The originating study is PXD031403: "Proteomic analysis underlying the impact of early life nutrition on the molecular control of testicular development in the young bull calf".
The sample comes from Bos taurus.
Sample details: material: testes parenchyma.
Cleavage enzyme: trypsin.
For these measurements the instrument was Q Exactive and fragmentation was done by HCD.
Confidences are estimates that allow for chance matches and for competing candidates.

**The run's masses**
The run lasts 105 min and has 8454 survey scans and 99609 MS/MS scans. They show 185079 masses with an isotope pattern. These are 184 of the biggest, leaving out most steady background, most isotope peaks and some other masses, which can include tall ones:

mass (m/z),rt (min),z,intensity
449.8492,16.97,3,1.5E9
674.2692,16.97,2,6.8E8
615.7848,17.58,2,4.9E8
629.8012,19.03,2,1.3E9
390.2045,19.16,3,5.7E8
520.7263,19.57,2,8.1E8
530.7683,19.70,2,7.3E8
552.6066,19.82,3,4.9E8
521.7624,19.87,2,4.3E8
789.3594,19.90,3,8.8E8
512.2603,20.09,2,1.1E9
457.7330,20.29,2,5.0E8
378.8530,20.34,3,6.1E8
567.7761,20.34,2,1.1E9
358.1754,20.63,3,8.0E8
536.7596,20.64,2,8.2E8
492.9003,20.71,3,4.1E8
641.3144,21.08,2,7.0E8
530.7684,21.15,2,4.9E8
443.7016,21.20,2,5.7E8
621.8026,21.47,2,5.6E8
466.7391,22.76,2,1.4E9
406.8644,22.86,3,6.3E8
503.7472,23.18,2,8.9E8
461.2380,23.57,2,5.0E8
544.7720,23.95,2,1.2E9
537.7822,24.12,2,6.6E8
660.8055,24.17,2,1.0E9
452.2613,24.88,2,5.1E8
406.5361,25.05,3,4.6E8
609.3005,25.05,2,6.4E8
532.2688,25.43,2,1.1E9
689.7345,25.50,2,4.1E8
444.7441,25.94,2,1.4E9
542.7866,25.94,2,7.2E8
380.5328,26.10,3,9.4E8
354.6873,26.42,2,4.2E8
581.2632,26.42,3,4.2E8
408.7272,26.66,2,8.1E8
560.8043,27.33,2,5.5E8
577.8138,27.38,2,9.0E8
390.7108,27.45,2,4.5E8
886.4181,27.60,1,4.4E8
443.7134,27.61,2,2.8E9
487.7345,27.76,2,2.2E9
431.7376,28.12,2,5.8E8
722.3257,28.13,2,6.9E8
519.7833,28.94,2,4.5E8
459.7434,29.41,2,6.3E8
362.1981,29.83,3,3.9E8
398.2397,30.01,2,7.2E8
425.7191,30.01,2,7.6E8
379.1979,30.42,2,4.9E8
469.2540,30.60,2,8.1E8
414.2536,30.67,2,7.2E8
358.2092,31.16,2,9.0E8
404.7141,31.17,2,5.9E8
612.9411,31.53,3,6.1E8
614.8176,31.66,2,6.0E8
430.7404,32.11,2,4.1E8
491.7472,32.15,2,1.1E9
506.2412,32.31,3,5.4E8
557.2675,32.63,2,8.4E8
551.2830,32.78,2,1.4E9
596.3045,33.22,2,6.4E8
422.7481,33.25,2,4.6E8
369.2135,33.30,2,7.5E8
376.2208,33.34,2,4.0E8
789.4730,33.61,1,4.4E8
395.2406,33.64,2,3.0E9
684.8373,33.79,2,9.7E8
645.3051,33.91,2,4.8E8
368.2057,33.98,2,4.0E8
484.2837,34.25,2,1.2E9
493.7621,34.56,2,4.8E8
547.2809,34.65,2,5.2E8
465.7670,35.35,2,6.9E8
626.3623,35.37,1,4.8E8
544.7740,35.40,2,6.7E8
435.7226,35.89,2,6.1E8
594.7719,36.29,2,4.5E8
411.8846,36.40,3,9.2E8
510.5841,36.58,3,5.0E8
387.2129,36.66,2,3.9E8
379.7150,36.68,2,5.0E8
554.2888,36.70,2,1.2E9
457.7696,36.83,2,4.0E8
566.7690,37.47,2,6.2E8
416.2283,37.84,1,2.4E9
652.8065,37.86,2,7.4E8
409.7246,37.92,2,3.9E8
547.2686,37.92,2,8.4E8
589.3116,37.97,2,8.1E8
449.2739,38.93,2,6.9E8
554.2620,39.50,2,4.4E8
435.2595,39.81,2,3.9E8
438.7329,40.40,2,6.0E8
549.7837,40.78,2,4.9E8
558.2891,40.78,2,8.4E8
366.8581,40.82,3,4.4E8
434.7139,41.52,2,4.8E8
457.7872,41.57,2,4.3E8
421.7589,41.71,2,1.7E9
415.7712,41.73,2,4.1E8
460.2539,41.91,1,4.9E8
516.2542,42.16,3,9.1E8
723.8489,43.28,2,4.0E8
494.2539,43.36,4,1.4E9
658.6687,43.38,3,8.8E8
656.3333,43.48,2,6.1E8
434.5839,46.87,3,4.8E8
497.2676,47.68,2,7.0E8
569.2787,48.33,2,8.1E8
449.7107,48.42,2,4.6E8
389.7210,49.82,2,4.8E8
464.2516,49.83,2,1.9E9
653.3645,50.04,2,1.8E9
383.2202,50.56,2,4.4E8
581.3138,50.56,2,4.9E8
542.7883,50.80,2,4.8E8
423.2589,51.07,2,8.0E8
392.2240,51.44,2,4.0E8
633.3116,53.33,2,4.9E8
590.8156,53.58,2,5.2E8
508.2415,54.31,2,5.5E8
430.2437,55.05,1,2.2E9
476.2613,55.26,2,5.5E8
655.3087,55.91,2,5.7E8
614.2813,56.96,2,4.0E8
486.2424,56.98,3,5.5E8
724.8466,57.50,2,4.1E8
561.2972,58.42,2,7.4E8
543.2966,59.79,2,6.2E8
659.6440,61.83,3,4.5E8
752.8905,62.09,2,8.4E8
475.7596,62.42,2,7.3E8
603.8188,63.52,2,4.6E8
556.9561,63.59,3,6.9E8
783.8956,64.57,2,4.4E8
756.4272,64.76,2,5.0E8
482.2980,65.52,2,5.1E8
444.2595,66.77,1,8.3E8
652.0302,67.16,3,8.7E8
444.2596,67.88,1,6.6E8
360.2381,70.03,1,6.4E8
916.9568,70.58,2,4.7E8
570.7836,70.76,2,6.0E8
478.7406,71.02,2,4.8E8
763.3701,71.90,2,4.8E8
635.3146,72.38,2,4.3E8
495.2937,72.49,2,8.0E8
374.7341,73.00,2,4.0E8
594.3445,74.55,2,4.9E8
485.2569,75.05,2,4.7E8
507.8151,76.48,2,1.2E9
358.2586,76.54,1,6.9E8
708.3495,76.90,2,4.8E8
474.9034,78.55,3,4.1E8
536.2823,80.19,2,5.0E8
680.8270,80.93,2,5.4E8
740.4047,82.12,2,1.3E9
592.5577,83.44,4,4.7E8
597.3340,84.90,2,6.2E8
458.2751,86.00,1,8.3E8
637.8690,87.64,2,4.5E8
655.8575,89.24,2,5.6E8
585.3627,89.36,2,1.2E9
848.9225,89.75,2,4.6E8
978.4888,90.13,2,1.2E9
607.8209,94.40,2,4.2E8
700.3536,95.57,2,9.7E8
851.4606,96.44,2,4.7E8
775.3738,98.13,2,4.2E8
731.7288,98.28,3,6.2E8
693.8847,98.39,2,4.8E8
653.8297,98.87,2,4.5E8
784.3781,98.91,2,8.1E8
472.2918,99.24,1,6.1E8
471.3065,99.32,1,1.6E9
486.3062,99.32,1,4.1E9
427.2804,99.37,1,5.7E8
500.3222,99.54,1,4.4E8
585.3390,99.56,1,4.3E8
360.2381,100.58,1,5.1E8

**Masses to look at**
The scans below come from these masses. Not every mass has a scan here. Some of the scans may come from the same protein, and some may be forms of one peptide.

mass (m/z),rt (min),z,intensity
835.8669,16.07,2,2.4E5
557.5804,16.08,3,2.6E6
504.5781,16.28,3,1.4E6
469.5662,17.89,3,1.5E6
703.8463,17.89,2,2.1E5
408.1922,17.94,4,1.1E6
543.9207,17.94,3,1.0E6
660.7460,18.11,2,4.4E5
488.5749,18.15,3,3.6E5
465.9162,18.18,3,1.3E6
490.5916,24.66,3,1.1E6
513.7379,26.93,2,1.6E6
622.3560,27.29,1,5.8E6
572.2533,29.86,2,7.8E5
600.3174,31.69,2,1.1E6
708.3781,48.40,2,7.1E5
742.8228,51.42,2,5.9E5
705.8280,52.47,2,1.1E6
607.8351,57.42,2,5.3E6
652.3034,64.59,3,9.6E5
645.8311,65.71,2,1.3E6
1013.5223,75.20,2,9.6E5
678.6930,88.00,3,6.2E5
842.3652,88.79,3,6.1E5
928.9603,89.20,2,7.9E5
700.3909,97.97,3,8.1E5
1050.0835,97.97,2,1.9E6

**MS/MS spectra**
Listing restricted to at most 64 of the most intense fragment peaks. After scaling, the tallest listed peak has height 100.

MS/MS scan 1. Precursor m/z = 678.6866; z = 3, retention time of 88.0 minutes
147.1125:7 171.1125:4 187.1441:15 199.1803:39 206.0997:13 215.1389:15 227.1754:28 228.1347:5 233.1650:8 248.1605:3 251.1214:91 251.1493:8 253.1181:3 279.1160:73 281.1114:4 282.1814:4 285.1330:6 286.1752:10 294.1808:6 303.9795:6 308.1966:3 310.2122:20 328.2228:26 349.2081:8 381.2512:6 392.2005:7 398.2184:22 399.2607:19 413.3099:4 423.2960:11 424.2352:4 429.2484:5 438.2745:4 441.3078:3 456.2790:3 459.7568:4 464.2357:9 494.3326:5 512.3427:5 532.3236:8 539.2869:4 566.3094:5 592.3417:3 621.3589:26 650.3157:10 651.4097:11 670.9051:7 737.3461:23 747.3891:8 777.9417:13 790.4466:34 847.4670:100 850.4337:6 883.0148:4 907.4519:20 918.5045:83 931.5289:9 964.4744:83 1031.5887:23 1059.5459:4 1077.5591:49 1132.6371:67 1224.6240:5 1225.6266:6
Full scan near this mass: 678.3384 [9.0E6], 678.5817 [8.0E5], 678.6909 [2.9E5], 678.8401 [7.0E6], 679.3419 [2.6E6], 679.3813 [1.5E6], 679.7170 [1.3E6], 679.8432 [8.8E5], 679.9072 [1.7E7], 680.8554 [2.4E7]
Sequence: IFETSVLGALAADWPQSTK (probable)
Labelled peaks: y1 = 147.1125, a2 = 233.1650, y2 = 248.1605, b7 = 790.4466, b8 = 847.4670, b9 = 918.5045, b10 = 1031.5887

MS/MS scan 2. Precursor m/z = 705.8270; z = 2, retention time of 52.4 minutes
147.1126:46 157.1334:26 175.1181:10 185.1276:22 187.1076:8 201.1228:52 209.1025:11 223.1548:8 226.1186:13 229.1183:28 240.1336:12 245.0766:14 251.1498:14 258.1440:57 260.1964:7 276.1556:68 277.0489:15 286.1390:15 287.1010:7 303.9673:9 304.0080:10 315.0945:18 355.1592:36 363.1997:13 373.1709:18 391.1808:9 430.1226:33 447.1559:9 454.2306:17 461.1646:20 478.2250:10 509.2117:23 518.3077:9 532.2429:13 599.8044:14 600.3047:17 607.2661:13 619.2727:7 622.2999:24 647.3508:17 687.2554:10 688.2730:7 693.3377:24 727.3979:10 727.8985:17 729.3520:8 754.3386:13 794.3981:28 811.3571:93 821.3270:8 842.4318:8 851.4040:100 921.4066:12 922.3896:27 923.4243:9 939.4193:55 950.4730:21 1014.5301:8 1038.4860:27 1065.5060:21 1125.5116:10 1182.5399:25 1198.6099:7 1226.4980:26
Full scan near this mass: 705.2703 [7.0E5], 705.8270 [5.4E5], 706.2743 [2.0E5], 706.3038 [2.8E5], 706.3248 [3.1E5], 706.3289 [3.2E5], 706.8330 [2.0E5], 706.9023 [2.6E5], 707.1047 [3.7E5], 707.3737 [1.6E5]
Sequence: DLGSVQGFEDTSR (confident)
Labelled peaks: y1 = 175.1181, SV internal = 187.1076, a2 = 201.1228, b2 = 229.1183, ED internal = 245.0766, a3 = 258.1440, b3 = 286.1390, b4-H2O = 355.1592, y3 = 363.1997, b4 = 373.1709, b5-H2O = 454.2306, y4 = 478.2250, b6 = 600.3047, y5 = 607.2661, y6 = 754.3386, y7 = 811.3571, y8-H2O = 921.4066, y8-NH3 = 922.3896, y8 = 939.4193, y9 = 1038.4860, y10 = 1125.5116, y11 = 1182.5399

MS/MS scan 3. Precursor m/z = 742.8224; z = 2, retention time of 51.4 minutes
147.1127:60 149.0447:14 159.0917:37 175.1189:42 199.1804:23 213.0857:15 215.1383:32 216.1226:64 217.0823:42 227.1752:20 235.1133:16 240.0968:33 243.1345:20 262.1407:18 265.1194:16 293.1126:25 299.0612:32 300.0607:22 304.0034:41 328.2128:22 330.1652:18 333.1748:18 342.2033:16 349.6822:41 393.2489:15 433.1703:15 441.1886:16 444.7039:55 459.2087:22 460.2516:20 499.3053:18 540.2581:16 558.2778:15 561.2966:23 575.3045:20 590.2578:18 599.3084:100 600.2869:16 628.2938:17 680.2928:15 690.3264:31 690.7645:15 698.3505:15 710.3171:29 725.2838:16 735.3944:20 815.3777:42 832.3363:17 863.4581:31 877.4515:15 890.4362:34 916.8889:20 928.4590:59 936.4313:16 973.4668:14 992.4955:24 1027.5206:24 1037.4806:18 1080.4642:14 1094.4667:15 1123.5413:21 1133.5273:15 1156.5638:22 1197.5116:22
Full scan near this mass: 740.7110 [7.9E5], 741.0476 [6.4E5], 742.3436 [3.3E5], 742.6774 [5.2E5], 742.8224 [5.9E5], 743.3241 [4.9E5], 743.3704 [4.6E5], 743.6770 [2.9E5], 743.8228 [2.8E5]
Sequence: WTC[Carbamidomethyl]M[Oxidation]TVDLEADK (confident)
Labelled peaks: y1 = 147.1127, immonium W = 159.0917, y2 = 262.1407, y3 = 333.1748, y5-NH3 = 558.2778, y5 = 575.3045, y10-H2O(2+) = 590.2578, y6 = 690.3264, y8 = 890.4362, y9 = 1037.4806, y10 = 1197.5116

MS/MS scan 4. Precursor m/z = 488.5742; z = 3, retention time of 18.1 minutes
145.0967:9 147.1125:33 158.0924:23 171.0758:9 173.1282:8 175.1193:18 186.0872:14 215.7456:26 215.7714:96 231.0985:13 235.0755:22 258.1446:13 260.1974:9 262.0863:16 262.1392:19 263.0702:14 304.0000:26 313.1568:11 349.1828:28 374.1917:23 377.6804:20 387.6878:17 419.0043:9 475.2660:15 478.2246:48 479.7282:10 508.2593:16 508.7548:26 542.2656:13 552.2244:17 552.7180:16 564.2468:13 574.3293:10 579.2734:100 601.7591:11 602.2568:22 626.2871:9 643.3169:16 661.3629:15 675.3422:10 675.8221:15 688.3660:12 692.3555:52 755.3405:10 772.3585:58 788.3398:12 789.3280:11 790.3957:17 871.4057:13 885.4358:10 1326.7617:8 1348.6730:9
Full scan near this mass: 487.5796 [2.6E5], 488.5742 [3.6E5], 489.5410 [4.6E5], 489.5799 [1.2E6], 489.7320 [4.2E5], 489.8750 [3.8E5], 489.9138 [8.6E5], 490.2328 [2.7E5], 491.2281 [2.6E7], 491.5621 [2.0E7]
Sequence: QREQTEITESSR (confident)
Labelled peaks: y1-NH3 = 158.0924, y1 = 175.1193, b5-H2O(2+) = 313.1568, y3 = 349.1828, b6-H2O(2+) = 377.6804, y4 = 478.2246, b4 = 542.2656, y5 = 579.2734, b5-NH3 = 626.2871, b5 = 643.3169, y6 = 692.3555, b6-NH3 = 755.3405, b6 = 772.3585, b7 = 885.4358

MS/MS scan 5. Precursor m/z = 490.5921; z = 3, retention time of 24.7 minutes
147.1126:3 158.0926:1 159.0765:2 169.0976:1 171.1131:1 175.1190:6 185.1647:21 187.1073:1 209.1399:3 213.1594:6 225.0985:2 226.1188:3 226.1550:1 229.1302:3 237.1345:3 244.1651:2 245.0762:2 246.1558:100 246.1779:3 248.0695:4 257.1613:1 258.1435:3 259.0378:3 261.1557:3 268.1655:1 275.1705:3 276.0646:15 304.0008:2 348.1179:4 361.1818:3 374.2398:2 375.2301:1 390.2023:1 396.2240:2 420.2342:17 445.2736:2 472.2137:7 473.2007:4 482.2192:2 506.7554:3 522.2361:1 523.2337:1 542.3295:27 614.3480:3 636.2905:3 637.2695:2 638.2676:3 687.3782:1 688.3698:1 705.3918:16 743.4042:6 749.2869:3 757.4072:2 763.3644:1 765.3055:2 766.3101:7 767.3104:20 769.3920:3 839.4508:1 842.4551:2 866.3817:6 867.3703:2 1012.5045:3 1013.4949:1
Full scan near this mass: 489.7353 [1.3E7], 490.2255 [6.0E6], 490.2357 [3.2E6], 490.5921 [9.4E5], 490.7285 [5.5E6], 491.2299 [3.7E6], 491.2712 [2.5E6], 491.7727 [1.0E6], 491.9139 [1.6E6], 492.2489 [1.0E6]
Sequence: IGSSLPQDNDAPKK (probable)
Labelled peaks: y1 = 147.1126, b2 = 171.1131, b3 = 258.1435, y9(2+) = 506.7554, y9 = 1012.5045
Probably co-isolated: DC[Carbamidomethyl]YPAVQK [z=2] - y2 = 275.1705, b2 = 276.0646, y3 = 374.2398, y4 = 445.2736, y5 = 542.3295, y6 = 705.3918

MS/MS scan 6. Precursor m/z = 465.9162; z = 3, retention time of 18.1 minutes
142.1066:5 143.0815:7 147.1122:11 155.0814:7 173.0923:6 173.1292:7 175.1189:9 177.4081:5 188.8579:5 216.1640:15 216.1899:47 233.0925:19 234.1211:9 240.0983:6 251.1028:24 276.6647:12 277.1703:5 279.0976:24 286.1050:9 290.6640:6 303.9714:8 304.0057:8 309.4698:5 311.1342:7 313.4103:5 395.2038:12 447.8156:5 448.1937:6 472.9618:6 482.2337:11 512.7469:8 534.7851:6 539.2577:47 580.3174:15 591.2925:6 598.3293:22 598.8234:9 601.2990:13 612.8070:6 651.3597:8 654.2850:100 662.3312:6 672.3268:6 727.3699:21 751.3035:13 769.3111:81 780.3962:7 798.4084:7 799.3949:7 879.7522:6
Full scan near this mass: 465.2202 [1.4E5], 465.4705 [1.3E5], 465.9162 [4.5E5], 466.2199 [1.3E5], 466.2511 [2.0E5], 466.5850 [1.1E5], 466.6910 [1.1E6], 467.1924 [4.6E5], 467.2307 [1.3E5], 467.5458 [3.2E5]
Sequence: EAQRIAESNHIK (probable)
Labelled peaks: y1 = 147.1122, a2 = 173.0923, b4-H2O(2+) = 234.1211, b5-H2O(2+) = 290.6640, b3-H2O = 311.1342, b5-H2O = 580.3174, b5 = 598.3293, b6-H2O = 651.3597, y6 = 727.3699, b7-H2O = 780.3962, b7 = 798.4084

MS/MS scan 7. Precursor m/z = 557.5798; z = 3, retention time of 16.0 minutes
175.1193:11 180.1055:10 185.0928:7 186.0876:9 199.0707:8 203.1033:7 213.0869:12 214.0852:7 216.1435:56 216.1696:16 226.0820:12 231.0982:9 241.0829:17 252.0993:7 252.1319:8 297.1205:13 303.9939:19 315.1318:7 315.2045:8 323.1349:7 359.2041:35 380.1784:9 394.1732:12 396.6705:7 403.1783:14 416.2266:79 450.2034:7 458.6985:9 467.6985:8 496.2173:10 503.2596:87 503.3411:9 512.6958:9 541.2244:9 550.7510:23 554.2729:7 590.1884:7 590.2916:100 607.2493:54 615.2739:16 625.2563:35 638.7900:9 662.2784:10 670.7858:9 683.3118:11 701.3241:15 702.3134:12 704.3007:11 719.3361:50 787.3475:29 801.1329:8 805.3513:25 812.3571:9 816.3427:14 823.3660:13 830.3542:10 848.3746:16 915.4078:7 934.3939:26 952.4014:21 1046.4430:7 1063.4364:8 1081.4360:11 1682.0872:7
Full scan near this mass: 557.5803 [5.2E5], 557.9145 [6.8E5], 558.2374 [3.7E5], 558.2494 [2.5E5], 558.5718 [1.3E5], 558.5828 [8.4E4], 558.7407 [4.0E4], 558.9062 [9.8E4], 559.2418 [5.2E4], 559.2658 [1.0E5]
Sequence: ETQHEPTEESSGPSR (confident)
Labelled peaks: y1 = 175.1193, y3(2+) = 180.1055, PS internal = 185.0928, a2 = 203.1033, b2-H2O = 213.0869, b2 = 231.0982, y5(2+) = 252.1319, y3 = 359.2041, b7-H2O(2+) = 403.1783, y4 = 416.2266, b8-H2O(2+) = 467.6985, b4 = 496.2173, y5 = 503.2596, b9(2+) = 541.2244, y6 = 590.2916, b5-H2O = 607.2493, b5 = 625.2563, y7-H2O = 701.3241, y7-NH3 = 702.3134, b6-H2O = 704.3007, y7 = 719.3361, b7-H2O = 805.3513, b7 = 823.3660, y8-H2O = 830.3542, y8 = 848.3746, b8-H2O = 934.3939, b8 = 952.4014, b9-H2O = 1063.4364, b9 = 1081.4360

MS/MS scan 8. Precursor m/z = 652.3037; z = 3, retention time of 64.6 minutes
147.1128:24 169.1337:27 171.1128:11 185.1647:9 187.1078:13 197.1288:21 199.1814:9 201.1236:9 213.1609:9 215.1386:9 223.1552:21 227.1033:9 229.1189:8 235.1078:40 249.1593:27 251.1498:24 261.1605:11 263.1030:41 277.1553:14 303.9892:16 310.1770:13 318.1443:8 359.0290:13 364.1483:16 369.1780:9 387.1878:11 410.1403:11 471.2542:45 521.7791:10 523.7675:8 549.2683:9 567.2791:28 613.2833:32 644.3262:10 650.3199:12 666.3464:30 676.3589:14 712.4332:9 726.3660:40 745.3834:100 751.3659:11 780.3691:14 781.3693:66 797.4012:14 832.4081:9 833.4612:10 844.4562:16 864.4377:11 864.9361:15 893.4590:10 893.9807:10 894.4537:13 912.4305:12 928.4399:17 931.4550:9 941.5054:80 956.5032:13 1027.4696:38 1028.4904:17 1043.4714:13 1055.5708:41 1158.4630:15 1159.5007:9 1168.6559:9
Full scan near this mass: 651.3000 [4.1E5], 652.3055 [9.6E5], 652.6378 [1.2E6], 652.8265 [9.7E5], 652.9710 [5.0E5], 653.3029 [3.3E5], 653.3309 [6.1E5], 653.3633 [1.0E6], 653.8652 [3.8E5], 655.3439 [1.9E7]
Sequence: KEEPELADDFDVEQYK (confident)
Labelled peaks: y1 = 147.1128, y2 = 310.1770, b3-H2O = 369.1780, b3 = 387.1878, y4-H2O = 549.2683, y4 = 567.2791, b5 = 613.2833, y5 = 666.3464, b6 = 726.3660, b7-NH3 = 780.3691, y6 = 781.3693, b7 = 797.4012, b8 = 912.4305, y7 = 928.4399, b9 = 1027.4696, y8 = 1043.4714

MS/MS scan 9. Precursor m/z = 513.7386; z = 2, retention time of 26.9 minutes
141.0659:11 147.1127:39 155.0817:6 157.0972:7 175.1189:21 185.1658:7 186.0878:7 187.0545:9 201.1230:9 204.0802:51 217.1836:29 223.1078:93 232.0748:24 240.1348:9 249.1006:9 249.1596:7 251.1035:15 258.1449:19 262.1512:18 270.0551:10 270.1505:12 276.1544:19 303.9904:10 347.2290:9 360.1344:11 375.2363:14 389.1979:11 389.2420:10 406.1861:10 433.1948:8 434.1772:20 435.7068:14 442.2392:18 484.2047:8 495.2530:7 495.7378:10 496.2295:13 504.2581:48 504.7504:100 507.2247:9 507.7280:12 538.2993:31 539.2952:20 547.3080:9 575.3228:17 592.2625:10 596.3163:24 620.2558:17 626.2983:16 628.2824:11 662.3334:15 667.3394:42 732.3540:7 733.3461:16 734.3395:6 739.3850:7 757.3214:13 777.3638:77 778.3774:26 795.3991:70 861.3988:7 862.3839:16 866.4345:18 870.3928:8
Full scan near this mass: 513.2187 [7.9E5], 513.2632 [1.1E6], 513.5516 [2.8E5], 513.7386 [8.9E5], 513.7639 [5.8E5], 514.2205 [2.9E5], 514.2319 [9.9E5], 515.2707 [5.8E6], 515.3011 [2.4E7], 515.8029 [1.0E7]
Sequence: C[Carbamidomethyl]AQEYLSR (confident)
Labelled peaks: y1 = 175.1189, a2 = 204.0802, b2 = 232.0748, y2 = 262.1512, b3 = 360.1344, y3 = 375.2363, y6-H2O(2+) = 389.1979, y4 = 538.2993, y5 = 667.3394, y6-NH3 = 778.3774, y6 = 795.3991, y7 = 866.4345

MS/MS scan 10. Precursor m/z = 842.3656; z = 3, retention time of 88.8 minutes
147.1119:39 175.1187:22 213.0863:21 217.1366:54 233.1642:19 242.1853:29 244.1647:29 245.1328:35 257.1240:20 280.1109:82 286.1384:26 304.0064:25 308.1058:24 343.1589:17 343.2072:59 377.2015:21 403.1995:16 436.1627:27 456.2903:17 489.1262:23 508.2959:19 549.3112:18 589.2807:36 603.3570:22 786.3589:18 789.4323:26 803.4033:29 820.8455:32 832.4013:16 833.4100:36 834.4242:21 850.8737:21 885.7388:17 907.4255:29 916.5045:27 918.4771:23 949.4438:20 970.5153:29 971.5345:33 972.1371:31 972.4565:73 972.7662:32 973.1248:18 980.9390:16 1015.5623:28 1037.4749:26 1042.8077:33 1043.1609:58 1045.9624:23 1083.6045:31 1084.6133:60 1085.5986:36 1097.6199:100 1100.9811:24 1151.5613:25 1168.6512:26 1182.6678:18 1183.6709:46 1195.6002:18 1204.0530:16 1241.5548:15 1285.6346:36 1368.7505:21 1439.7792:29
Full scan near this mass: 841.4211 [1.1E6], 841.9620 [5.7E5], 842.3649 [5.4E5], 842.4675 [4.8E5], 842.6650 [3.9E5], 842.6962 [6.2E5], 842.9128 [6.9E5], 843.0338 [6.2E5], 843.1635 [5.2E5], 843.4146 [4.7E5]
Sequence: C[Carbamidomethyl]FQEM[Oxidation]LEEEEEHEWFIPAR (confident)
Labelled peaks: y1 = 175.1187, a2 = 280.1109, b2 = 308.1058, y3 = 343.2072, b3 = 436.1627, y4 = 456.2903, y5 = 603.3570, y12(2+) = 786.3589, y6 = 789.4323, y13(2+) = 850.8737, y14(2+) = 907.4255, y7 = 918.4771, y15(2+) = 980.9390, y17-NH3(2+) = 1100.9811

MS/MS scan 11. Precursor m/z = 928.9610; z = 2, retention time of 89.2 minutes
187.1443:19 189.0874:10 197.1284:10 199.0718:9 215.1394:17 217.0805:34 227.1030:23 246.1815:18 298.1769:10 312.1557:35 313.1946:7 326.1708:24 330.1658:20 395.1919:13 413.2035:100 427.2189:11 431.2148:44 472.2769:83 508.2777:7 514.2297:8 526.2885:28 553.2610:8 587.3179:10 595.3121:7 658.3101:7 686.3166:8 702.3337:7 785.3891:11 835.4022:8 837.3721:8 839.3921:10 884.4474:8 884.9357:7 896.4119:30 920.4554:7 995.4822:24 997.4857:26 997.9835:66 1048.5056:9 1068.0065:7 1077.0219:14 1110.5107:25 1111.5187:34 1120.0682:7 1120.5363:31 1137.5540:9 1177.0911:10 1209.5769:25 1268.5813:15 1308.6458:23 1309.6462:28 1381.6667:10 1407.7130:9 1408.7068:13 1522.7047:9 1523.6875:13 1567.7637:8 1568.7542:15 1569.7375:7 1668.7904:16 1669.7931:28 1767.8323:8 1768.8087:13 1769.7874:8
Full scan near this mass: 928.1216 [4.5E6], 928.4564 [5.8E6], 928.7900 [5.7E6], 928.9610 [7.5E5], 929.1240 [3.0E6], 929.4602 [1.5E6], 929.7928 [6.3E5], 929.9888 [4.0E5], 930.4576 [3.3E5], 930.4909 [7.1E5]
Sequence: QALYLMFDTSQESPVK (probable)
Labelled peaks: y2 = 246.1815, prec-NH3(2+) = 920.4554, y10-NH3 = 1120.5363, y10 = 1137.5540, y11 = 1268.5813, y12 = 1381.6667
Probably co-isolated: DTLTISGTPEVTC[Carbamidomethyl]VVVDVGHDDPEVK [z=3] - b2 = 217.0805, b3 = 330.1658, b4 = 431.2148, y4 = 472.2769, y6 = 702.3337, y7 = 839.3921, y8 = 896.4119, y9 = 995.4822, y10 = 1110.5107, y11 = 1209.5769, y12 = 1308.6458, y13 = 1407.7130, y15 = 1668.7904

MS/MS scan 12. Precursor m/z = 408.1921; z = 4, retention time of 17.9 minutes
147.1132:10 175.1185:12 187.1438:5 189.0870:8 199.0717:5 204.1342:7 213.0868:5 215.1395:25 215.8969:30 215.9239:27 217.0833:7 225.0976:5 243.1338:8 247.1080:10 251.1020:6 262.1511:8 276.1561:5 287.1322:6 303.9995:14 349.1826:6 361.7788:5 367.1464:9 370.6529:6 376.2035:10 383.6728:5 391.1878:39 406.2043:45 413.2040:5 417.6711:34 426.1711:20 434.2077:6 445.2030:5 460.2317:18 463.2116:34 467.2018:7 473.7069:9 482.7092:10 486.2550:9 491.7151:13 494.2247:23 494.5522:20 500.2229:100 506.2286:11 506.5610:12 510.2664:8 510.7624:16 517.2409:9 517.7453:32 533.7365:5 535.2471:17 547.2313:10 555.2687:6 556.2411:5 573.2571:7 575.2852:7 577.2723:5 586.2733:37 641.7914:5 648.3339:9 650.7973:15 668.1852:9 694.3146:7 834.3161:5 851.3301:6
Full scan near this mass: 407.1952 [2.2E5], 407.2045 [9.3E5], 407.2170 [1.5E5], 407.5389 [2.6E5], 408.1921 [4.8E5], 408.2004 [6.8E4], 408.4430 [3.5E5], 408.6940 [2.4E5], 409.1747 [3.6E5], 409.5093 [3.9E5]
Sequence: LESEHDRDLEGSSR (confident)
Labelled peaks: y1 = 175.1185, ES-CO internal = 189.0870, ES-H2O internal = 199.0717, a2 = 215.1395, ES internal = 217.0833, b2 = 243.1338, y2 = 262.1511, y3 = 349.1826, y10(3+) = 391.1878, y4 = 406.2043, y8(2+) = 460.2317, y12(3+) = 463.2116, b8-H2O(2+) = 482.7092, b8(2+) = 491.7151, y13(3+) = 506.2286, y13(3+)+i = 506.5610, y5-H2O = 517.2409, y9(2+) = 517.7453, y5 = 535.2471, y10-H2O(2+) = 577.2723, y10(2+) = 586.2733, y11-H2O(2+) = 641.7914, y6 = 648.3339, y11(2+) = 650.7973, y12(2+) = 694.3146

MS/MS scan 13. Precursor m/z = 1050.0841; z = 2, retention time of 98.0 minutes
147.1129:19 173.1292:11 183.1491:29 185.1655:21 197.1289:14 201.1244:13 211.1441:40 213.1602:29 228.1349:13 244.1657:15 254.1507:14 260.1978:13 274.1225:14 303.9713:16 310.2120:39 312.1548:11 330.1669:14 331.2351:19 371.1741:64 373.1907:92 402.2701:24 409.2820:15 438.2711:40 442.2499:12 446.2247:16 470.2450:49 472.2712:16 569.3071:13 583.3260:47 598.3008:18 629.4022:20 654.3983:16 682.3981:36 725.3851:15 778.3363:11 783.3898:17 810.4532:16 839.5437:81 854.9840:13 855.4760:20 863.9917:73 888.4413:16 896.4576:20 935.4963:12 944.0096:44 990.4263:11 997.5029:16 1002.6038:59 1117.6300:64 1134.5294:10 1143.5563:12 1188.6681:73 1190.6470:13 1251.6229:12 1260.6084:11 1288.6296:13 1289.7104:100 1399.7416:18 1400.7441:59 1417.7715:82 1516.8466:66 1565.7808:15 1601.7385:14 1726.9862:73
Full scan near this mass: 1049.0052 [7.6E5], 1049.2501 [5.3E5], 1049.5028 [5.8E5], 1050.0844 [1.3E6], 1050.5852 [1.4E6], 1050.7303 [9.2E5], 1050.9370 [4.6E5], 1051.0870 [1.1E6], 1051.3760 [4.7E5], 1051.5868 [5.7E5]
Sequence: VLC[Carbamidomethyl]PIVQTADYPINLAAIK (confident)
Labelled peaks: y1 = 147.1129, PI-CO internal = 183.1491, a2 = 185.1655, PI internal = 211.1441, b2 = 213.1602, VQ internal = 228.1349, y2 = 260.1978, LC[Carbamidomethyl] internal = 274.1225, PIV internal = 310.2120, y3 = 331.2351, LC[Carbamidomethyl]P internal = 371.1741, b3 = 373.1907, y4 = 402.2701, PIVQ internal = 438.2711, a4 = 442.2499, b4 = 470.2450, b5 = 583.3260, y6 = 629.4022, a6 = 654.3983, b6 = 682.3981, b7 = 810.4532, y8 = 839.5437, y16-H2O(2+) = 854.9840, y16-NH3(2+) = 855.4760, y16(2+) = 863.9917, y17-NH3(2+) = 935.4963, y17(2+) = 944.0096, y9 = 1002.6038, y10 = 1117.6300, y11 = 1188.6681, y12 = 1289.7104, y13-H2O = 1399.7416, y13-NH3 = 1400.7441, y13 = 1417.7715, y14 = 1516.8466, y16 = 1726.9862

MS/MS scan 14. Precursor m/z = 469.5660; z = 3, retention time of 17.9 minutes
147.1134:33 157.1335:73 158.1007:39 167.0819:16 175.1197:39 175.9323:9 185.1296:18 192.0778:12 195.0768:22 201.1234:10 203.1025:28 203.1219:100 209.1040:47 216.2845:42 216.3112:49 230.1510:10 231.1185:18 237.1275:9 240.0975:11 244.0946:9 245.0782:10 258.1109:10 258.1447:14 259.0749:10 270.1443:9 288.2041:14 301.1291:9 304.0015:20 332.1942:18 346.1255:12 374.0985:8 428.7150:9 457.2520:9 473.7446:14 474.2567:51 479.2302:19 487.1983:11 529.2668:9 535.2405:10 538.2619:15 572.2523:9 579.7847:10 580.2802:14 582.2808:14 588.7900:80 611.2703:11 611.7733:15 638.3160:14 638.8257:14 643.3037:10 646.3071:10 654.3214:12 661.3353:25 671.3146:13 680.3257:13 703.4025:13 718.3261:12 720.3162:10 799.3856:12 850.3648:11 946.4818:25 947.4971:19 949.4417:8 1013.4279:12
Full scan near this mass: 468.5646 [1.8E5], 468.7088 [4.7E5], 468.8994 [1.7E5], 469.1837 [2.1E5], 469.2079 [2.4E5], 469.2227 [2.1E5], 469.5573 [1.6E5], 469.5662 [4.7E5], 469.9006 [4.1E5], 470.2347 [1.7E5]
Sequence: MVTEDQTKPTEK (confident)
Labelled peaks: y1 = 147.1134, a2 = 203.1219, b2 = 231.1185, y2-H2O = 258.1447, TED internal = 346.1255, y8(2+) = 473.7446, y4 = 474.2567, y9-H2O(2+) = 529.2668, y9(2+) = 538.2619, y10-H2O(2+) = 579.7847, y10-NH3(2+) = 580.2802, y10(2+) = 588.7900, y11(2+) = 638.3160, y6 = 703.4025, y8 = 946.4818

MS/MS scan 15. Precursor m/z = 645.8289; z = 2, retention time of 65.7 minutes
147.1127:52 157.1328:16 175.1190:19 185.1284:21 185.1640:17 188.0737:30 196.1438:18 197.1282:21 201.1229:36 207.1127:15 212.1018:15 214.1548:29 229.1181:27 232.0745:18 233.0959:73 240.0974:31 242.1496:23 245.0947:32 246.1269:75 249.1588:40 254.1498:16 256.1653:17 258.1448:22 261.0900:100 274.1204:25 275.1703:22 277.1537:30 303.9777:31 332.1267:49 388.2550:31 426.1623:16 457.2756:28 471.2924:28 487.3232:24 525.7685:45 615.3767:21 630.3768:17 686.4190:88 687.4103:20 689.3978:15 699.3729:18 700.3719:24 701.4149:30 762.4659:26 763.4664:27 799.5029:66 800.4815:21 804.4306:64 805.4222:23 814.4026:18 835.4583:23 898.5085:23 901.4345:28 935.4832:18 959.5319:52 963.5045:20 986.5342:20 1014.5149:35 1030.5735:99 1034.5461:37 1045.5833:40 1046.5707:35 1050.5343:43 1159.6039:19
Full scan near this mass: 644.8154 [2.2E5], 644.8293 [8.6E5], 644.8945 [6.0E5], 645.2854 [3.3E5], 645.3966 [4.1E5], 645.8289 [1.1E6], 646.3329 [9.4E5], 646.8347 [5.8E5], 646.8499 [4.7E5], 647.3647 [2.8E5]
Sequence: MEAC[Carbamidomethyl]LAQVLQK (confident)
Labelled peaks: y1 = 147.1127, a2 = 233.0959, y2-NH3 = 258.1448, b2 = 261.0900, y2 = 275.1703, b3 = 332.1267, y3 = 388.2550, y4 = 487.3232, y5 = 615.3767, y6 = 686.4190, y7 = 799.5029, y8 = 959.5319, y9 = 1030.5735, y10 = 1159.6039

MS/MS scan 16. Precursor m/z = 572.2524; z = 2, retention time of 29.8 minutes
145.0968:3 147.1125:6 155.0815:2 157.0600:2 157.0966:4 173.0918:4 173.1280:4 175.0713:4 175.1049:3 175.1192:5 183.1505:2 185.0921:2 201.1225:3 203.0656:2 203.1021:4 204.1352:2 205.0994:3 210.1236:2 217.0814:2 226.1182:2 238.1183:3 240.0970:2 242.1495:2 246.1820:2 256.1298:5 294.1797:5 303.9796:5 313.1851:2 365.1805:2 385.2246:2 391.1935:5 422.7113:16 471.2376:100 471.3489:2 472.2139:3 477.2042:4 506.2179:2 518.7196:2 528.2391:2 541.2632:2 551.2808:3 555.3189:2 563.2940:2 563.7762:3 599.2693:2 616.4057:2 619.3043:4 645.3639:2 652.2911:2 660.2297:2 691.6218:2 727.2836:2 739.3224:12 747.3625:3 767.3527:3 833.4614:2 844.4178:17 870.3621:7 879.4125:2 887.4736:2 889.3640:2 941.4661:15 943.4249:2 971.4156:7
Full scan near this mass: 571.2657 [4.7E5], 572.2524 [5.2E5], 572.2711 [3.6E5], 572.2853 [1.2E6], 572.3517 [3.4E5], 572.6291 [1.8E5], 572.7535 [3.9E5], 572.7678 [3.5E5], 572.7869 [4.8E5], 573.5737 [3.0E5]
Sequence: ATTMSENDFK (confident)
Labelled peaks: a2 = 145.0968, y1 = 147.1125, b2-H2O = 155.0815, b2 = 173.0918, b3-H2O = 256.1298, y2 = 294.1797, y3-H2O = 391.1935, y8-H2O(2+) = 477.2042, y4-NH3 = 506.2179, y5 = 652.2911, y6 = 739.3224, y7 = 870.3621, y8 = 971.4156
Probably co-isolated: TTPPQLDTDR [z=2] - y1 = 175.1192, b2 = 203.1021, y5 = 619.3043, y6 = 747.3625, y7 = 844.4178, y8 = 941.4661

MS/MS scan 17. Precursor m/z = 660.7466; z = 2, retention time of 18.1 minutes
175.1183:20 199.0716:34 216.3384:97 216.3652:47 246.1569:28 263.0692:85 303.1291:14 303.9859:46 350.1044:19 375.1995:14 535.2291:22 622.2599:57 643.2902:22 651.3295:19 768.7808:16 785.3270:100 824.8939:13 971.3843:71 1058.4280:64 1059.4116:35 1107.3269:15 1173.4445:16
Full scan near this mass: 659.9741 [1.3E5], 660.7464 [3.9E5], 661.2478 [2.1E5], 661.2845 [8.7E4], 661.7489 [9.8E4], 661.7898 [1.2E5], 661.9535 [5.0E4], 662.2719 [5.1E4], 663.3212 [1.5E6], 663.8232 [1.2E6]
Sequence: M[Oxidation]DSGEYSC[Carbamidomethyl]EAR (confident)
Labelled peaks: y1 = 175.1183, b2-CH4SO = 199.0716, y2 = 246.1569, b2 = 263.0692, b3 = 350.1044, y3 = 375.1995, y4 = 535.2291, y5 = 622.2599, y6 = 785.3270, y8 = 971.3843, y9 = 1058.4280, y10 = 1173.4445

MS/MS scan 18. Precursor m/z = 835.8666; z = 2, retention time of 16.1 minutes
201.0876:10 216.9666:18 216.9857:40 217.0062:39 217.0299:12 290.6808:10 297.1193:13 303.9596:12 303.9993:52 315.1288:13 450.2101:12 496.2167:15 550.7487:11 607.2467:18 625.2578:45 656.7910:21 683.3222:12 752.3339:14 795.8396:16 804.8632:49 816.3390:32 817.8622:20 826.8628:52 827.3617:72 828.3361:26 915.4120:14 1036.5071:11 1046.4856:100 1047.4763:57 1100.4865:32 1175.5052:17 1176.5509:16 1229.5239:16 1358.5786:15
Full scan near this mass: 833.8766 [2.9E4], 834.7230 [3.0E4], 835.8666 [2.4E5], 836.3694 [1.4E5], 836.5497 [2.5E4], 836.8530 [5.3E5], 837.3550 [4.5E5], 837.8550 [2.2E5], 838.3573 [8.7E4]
Sequence: ETQHEPTEESSGPSR (possible)
Labelled peaks: b4 = 496.2167, b5-H2O = 607.2467, b5 = 625.2578, y12(2+) = 656.7910, prec-H2O(2+) = 826.8628, prec-NH3(2+) = 827.3617, y10 = 1046.4856, y11 = 1175.5052
Probably co-isolated: ENAEEGQVNM[Oxidation]ENHR [z=2] - b3 = 315.1288, y6 = 816.3390, y7 = 915.4120, y9 = 1100.4865, y11 = 1358.5786

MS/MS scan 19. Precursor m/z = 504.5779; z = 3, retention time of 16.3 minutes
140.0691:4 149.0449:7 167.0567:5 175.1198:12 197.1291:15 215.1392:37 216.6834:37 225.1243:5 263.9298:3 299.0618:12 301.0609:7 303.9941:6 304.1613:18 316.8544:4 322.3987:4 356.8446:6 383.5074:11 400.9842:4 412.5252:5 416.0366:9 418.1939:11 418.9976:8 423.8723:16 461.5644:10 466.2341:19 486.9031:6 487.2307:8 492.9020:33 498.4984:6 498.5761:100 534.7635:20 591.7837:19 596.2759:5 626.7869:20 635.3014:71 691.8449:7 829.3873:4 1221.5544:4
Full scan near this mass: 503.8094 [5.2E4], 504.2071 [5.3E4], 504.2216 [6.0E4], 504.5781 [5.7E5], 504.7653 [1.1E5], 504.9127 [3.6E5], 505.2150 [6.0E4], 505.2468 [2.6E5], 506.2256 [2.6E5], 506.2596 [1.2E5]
Sequence: ELSNHNERVEER (confident)
Labelled peaks: y1 = 175.1198, a2 = 215.1392, b2-H2O = 225.1243, y2 = 304.1613, y10(3+) = 423.8723, y11(3+) = 461.5644, y7(2+) = 466.2341, prec-H2O(3+) = 498.5761, y8(2+) = 534.7635, y9(2+) = 591.7837, b10-NH3(2+) = 596.2759, y10-NH3(2+) = 626.7869, y10(2+) = 635.3014, y11(2+) = 691.8449

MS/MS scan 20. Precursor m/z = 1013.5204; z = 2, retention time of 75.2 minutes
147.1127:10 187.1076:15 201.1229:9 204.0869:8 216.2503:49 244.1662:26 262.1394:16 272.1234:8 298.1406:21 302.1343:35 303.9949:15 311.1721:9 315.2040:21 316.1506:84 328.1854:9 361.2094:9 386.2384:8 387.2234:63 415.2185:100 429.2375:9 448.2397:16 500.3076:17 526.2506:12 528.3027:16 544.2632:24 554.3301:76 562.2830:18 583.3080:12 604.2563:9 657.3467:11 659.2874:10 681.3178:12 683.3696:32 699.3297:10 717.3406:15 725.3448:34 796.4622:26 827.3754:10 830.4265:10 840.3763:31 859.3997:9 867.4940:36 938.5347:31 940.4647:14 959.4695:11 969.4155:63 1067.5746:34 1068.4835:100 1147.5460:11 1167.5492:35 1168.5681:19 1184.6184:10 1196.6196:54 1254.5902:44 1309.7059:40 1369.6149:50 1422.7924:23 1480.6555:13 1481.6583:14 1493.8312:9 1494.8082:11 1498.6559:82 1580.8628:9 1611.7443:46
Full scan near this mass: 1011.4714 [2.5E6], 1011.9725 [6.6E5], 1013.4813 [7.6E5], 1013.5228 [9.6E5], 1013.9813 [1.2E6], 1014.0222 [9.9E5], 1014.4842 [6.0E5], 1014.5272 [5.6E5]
Sequence: AEASSSALLEEAALEPAAAPK (confident)
Labelled peaks: y1 = 147.1127, y2 = 244.1662, b3 = 272.1234, EPA internal = 298.1406, PAAA internal = 311.1721, y3 = 315.2040, y4 = 386.2384, y6 = 554.3301, b7 = 604.2563, y7 = 683.3696, b8-H2O = 699.3297, b8 = 717.3406, y8 = 796.4622, b9 = 830.4265, y9 = 867.4940, y10 = 938.5347, b10 = 959.4695, y11 = 1067.5746, y12 = 1196.6196, y13 = 1309.7059, y14 = 1422.7924, y15 = 1493.8312, y16 = 1580.8628
Probably co-isolated: ISDVIEDSVVEDYNSVDK [z=2] - b2 = 201.1229, y2 = 262.1394, b3 = 316.1506, y3 = 361.2094, b4 = 415.2185, y4 = 448.2397, b5 = 528.3027, y5 = 562.2830, b6 = 657.3467, y6 = 725.3448, y7 = 840.3763, b8 = 859.3997, y8 = 969.4155, y9 = 1068.4835, y10 = 1167.5492, y11 = 1254.5902, y12 = 1369.6149, y13 = 1498.6559, y14 = 1611.7443

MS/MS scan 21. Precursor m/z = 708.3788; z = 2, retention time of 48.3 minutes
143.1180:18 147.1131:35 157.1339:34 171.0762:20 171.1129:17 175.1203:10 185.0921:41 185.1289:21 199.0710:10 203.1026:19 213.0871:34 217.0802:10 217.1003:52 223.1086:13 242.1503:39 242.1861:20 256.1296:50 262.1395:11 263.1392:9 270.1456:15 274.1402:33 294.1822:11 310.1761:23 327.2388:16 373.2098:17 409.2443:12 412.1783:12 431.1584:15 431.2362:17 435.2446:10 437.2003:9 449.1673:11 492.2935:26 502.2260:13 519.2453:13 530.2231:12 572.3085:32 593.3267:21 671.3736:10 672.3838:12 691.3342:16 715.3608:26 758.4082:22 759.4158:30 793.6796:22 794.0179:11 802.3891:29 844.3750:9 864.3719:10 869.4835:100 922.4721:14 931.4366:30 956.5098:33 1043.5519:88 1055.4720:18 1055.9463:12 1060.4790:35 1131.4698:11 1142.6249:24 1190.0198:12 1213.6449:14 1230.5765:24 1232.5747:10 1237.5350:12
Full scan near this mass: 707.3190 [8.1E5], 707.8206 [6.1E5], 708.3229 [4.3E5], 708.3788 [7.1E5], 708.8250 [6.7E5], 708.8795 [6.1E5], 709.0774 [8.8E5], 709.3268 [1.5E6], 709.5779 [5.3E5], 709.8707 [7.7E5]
Sequence: TTAVSSPLLDQQR (confident)
Labelled peaks: y1 = 175.1203, b2-H2O = 185.0921, b2 = 203.1026, b3-H2O = 256.1296, b3 = 274.1402, b4 = 373.2098, y3 = 431.2362, y7(2+) = 435.2446, y7 = 869.4835, y8 = 956.5098, y9 = 1043.5519, y10 = 1142.6249, y11 = 1213.6449
Probably co-isolated: ALGLEESPVQEDK [z=2] - y1 = 147.1131, b2 = 185.1289, b3 = 242.1503, y2 = 262.1395, y6 = 715.3608, y7 = 802.3891, y8 = 931.4366, y9 = 1060.4790

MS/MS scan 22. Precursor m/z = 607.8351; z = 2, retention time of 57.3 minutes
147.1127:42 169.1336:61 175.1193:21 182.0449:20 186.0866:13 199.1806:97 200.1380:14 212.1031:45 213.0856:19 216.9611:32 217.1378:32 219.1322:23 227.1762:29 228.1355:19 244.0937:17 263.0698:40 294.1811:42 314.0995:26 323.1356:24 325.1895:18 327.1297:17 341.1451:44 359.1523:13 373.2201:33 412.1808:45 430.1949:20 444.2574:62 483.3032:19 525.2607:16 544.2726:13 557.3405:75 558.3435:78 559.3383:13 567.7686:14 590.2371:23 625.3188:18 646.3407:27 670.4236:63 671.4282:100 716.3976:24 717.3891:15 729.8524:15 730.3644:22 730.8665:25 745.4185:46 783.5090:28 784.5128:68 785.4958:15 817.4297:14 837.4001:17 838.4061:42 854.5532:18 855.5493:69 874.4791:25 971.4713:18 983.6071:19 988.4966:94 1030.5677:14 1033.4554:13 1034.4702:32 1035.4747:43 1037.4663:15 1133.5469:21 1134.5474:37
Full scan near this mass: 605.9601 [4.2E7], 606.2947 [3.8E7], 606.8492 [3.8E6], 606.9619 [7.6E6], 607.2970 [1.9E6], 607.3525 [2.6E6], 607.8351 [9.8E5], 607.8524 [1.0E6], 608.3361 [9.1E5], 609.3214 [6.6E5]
Sequence: LLNEVQELEK (probable)
Labelled peaks: y1 = 147.1127, a2 = 199.1806, b2 = 227.1762, y5 = 646.3407, y6 = 745.4185, y8-NH3 = 971.4713, y8 = 988.4966
Probably co-isolated: ETQALILAPTR [z=2] - y1 = 175.1193, y3 = 373.2201, b4 = 430.1949, y4 = 444.2574, y5 = 557.3405, y6 = 670.4236, y7 = 783.5090, y8 = 854.5532

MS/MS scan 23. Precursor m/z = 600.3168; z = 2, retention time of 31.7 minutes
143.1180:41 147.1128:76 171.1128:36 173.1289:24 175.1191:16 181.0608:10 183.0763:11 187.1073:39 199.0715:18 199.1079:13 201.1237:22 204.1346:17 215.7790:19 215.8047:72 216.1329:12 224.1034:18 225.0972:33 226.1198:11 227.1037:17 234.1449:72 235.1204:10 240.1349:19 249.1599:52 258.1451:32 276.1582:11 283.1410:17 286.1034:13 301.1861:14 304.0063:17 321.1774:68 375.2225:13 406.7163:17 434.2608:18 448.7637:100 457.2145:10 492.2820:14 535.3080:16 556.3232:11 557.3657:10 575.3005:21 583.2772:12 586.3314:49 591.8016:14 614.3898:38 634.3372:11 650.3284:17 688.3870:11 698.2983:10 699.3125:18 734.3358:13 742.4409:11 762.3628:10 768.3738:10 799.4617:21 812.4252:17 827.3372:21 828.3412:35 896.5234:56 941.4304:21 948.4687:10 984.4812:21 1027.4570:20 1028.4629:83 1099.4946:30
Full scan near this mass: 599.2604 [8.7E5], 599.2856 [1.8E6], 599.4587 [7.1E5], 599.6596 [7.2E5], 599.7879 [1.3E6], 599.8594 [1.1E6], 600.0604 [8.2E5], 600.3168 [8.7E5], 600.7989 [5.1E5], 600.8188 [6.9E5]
Sequence: ESSPGQGPLISK (confident)
Labelled peaks: y1 = 147.1128, b2-H2O = 199.0715, y2-H2O = 216.1329, y2 = 234.1449, PGQ internal = 283.1410, b3-H2O = 286.1034, y9(2+) = 448.7637, y10(2+) = 492.2820, y5 = 557.3657, prec-NH3(2+) = 591.8016, y6 = 614.3898, y7 = 742.4409, y8 = 799.4617, y9 = 896.5234, b10-H2O = 948.4687
Probably co-isolated: VASLEDSEGYK [z=2] - b2 = 171.1128, b3 = 258.1451, y6 = 698.2983, y7 = 827.3372, y9 = 1027.4570

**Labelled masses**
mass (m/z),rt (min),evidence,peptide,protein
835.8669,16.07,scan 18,ETQHEPTEESSGPSR (uncertain),"TACC2, if the peptide is right"
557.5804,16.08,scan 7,ETQHEPTEESSGPSR,TACC2
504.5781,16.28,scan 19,ELSNHNERVEER,CLASP1
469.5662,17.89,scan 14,MVTEDQTKPTEK,MRPL39
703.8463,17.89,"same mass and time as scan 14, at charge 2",MVTEDQTKPTEK,MRPL39
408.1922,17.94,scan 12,LESEHDRDLEGSSR,ZC3H13
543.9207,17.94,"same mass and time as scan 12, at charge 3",LESEHDRDLEGSSR,ZC3H13
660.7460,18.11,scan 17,M[Oxidation]DSGEYSC[Carbamidomethyl]EAR,JAM2
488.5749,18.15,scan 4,QREQTEITESSR,ZC3H13
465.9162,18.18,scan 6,EAQRIAESNHIK,ACTN4
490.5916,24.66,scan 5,IGSSLPQDNDAPKK,TACC2
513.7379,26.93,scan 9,C[Carbamidomethyl]AQEYLSR,TACC2
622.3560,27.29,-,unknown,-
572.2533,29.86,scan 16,ATTMSENDFK,JAM2
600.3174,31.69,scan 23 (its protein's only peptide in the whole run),ESSPGQGPLISK,RGS3 (rests on one peptide)
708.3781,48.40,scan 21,TTAVSSPLLDQQR,ZC3H13
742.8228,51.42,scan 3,WTC[Carbamidomethyl]M[Oxidation]TVDLEADK,TACC2
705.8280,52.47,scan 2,DLGSVQGFEDTSR,ZC3H13
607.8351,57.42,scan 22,LLNEVQELEK,XRCC4
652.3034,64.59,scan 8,KEEPELADDFDVEQYK,MRPL55
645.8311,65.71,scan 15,MEAC[Carbamidomethyl]LAQVLQK,CLASP1
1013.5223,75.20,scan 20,AEASSSALLEEAALEPAAAPK,TACC2
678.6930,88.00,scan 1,IFETSVLGALAADWPQSTK,TACC2
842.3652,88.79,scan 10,C[Carbamidomethyl]FQEM[Oxidation]LEEEEEHEWFIPAR,PAIP2
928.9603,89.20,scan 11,QALYLMFDTSQESPVK,TACC2
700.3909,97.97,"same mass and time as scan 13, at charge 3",VLC[Carbamidomethyl]PIVQTADYPINLAAIK,CLASP1
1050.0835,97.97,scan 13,VLC[Carbamidomethyl]PIVQTADYPINLAAIK,CLASP1

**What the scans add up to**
- Scans 1, 3, 5, 7, 9, 11 and 20: 7 peptides of Transforming acidic coiled-coil containing protein 2 (TACC2, A0A3Q1N9Q2). These scans cover residues 1388-1406, 2090-2104, 2118-2138, 2419-2430, 2469-2498 and 2720-2727 of its 2809 residues. Scan 18 may belong here too.
- Scans 2, 4, 12 and 21: 4 peptides of Zinc finger CCCH-type containing 13 (ZC3H13, A0AAA9TT40). These scans cover residues 238-250, 948-959, 1405-1418 and 1431-1443 of its 1679 residues.
- Scans 13, 15 and 19: 3 peptides of CLIP-associating protein 1 (CLASP1, G3N2Y5). These scans cover residues 5-15, 1333-1344 and 1449-1467 of its 1561 residues.
- Scans 16 and 17: 2 peptides of Junctional adhesion molecule B (JAM2, A4IFI9). These scans cover residues 207-217 and 282-291 of its 298 residues.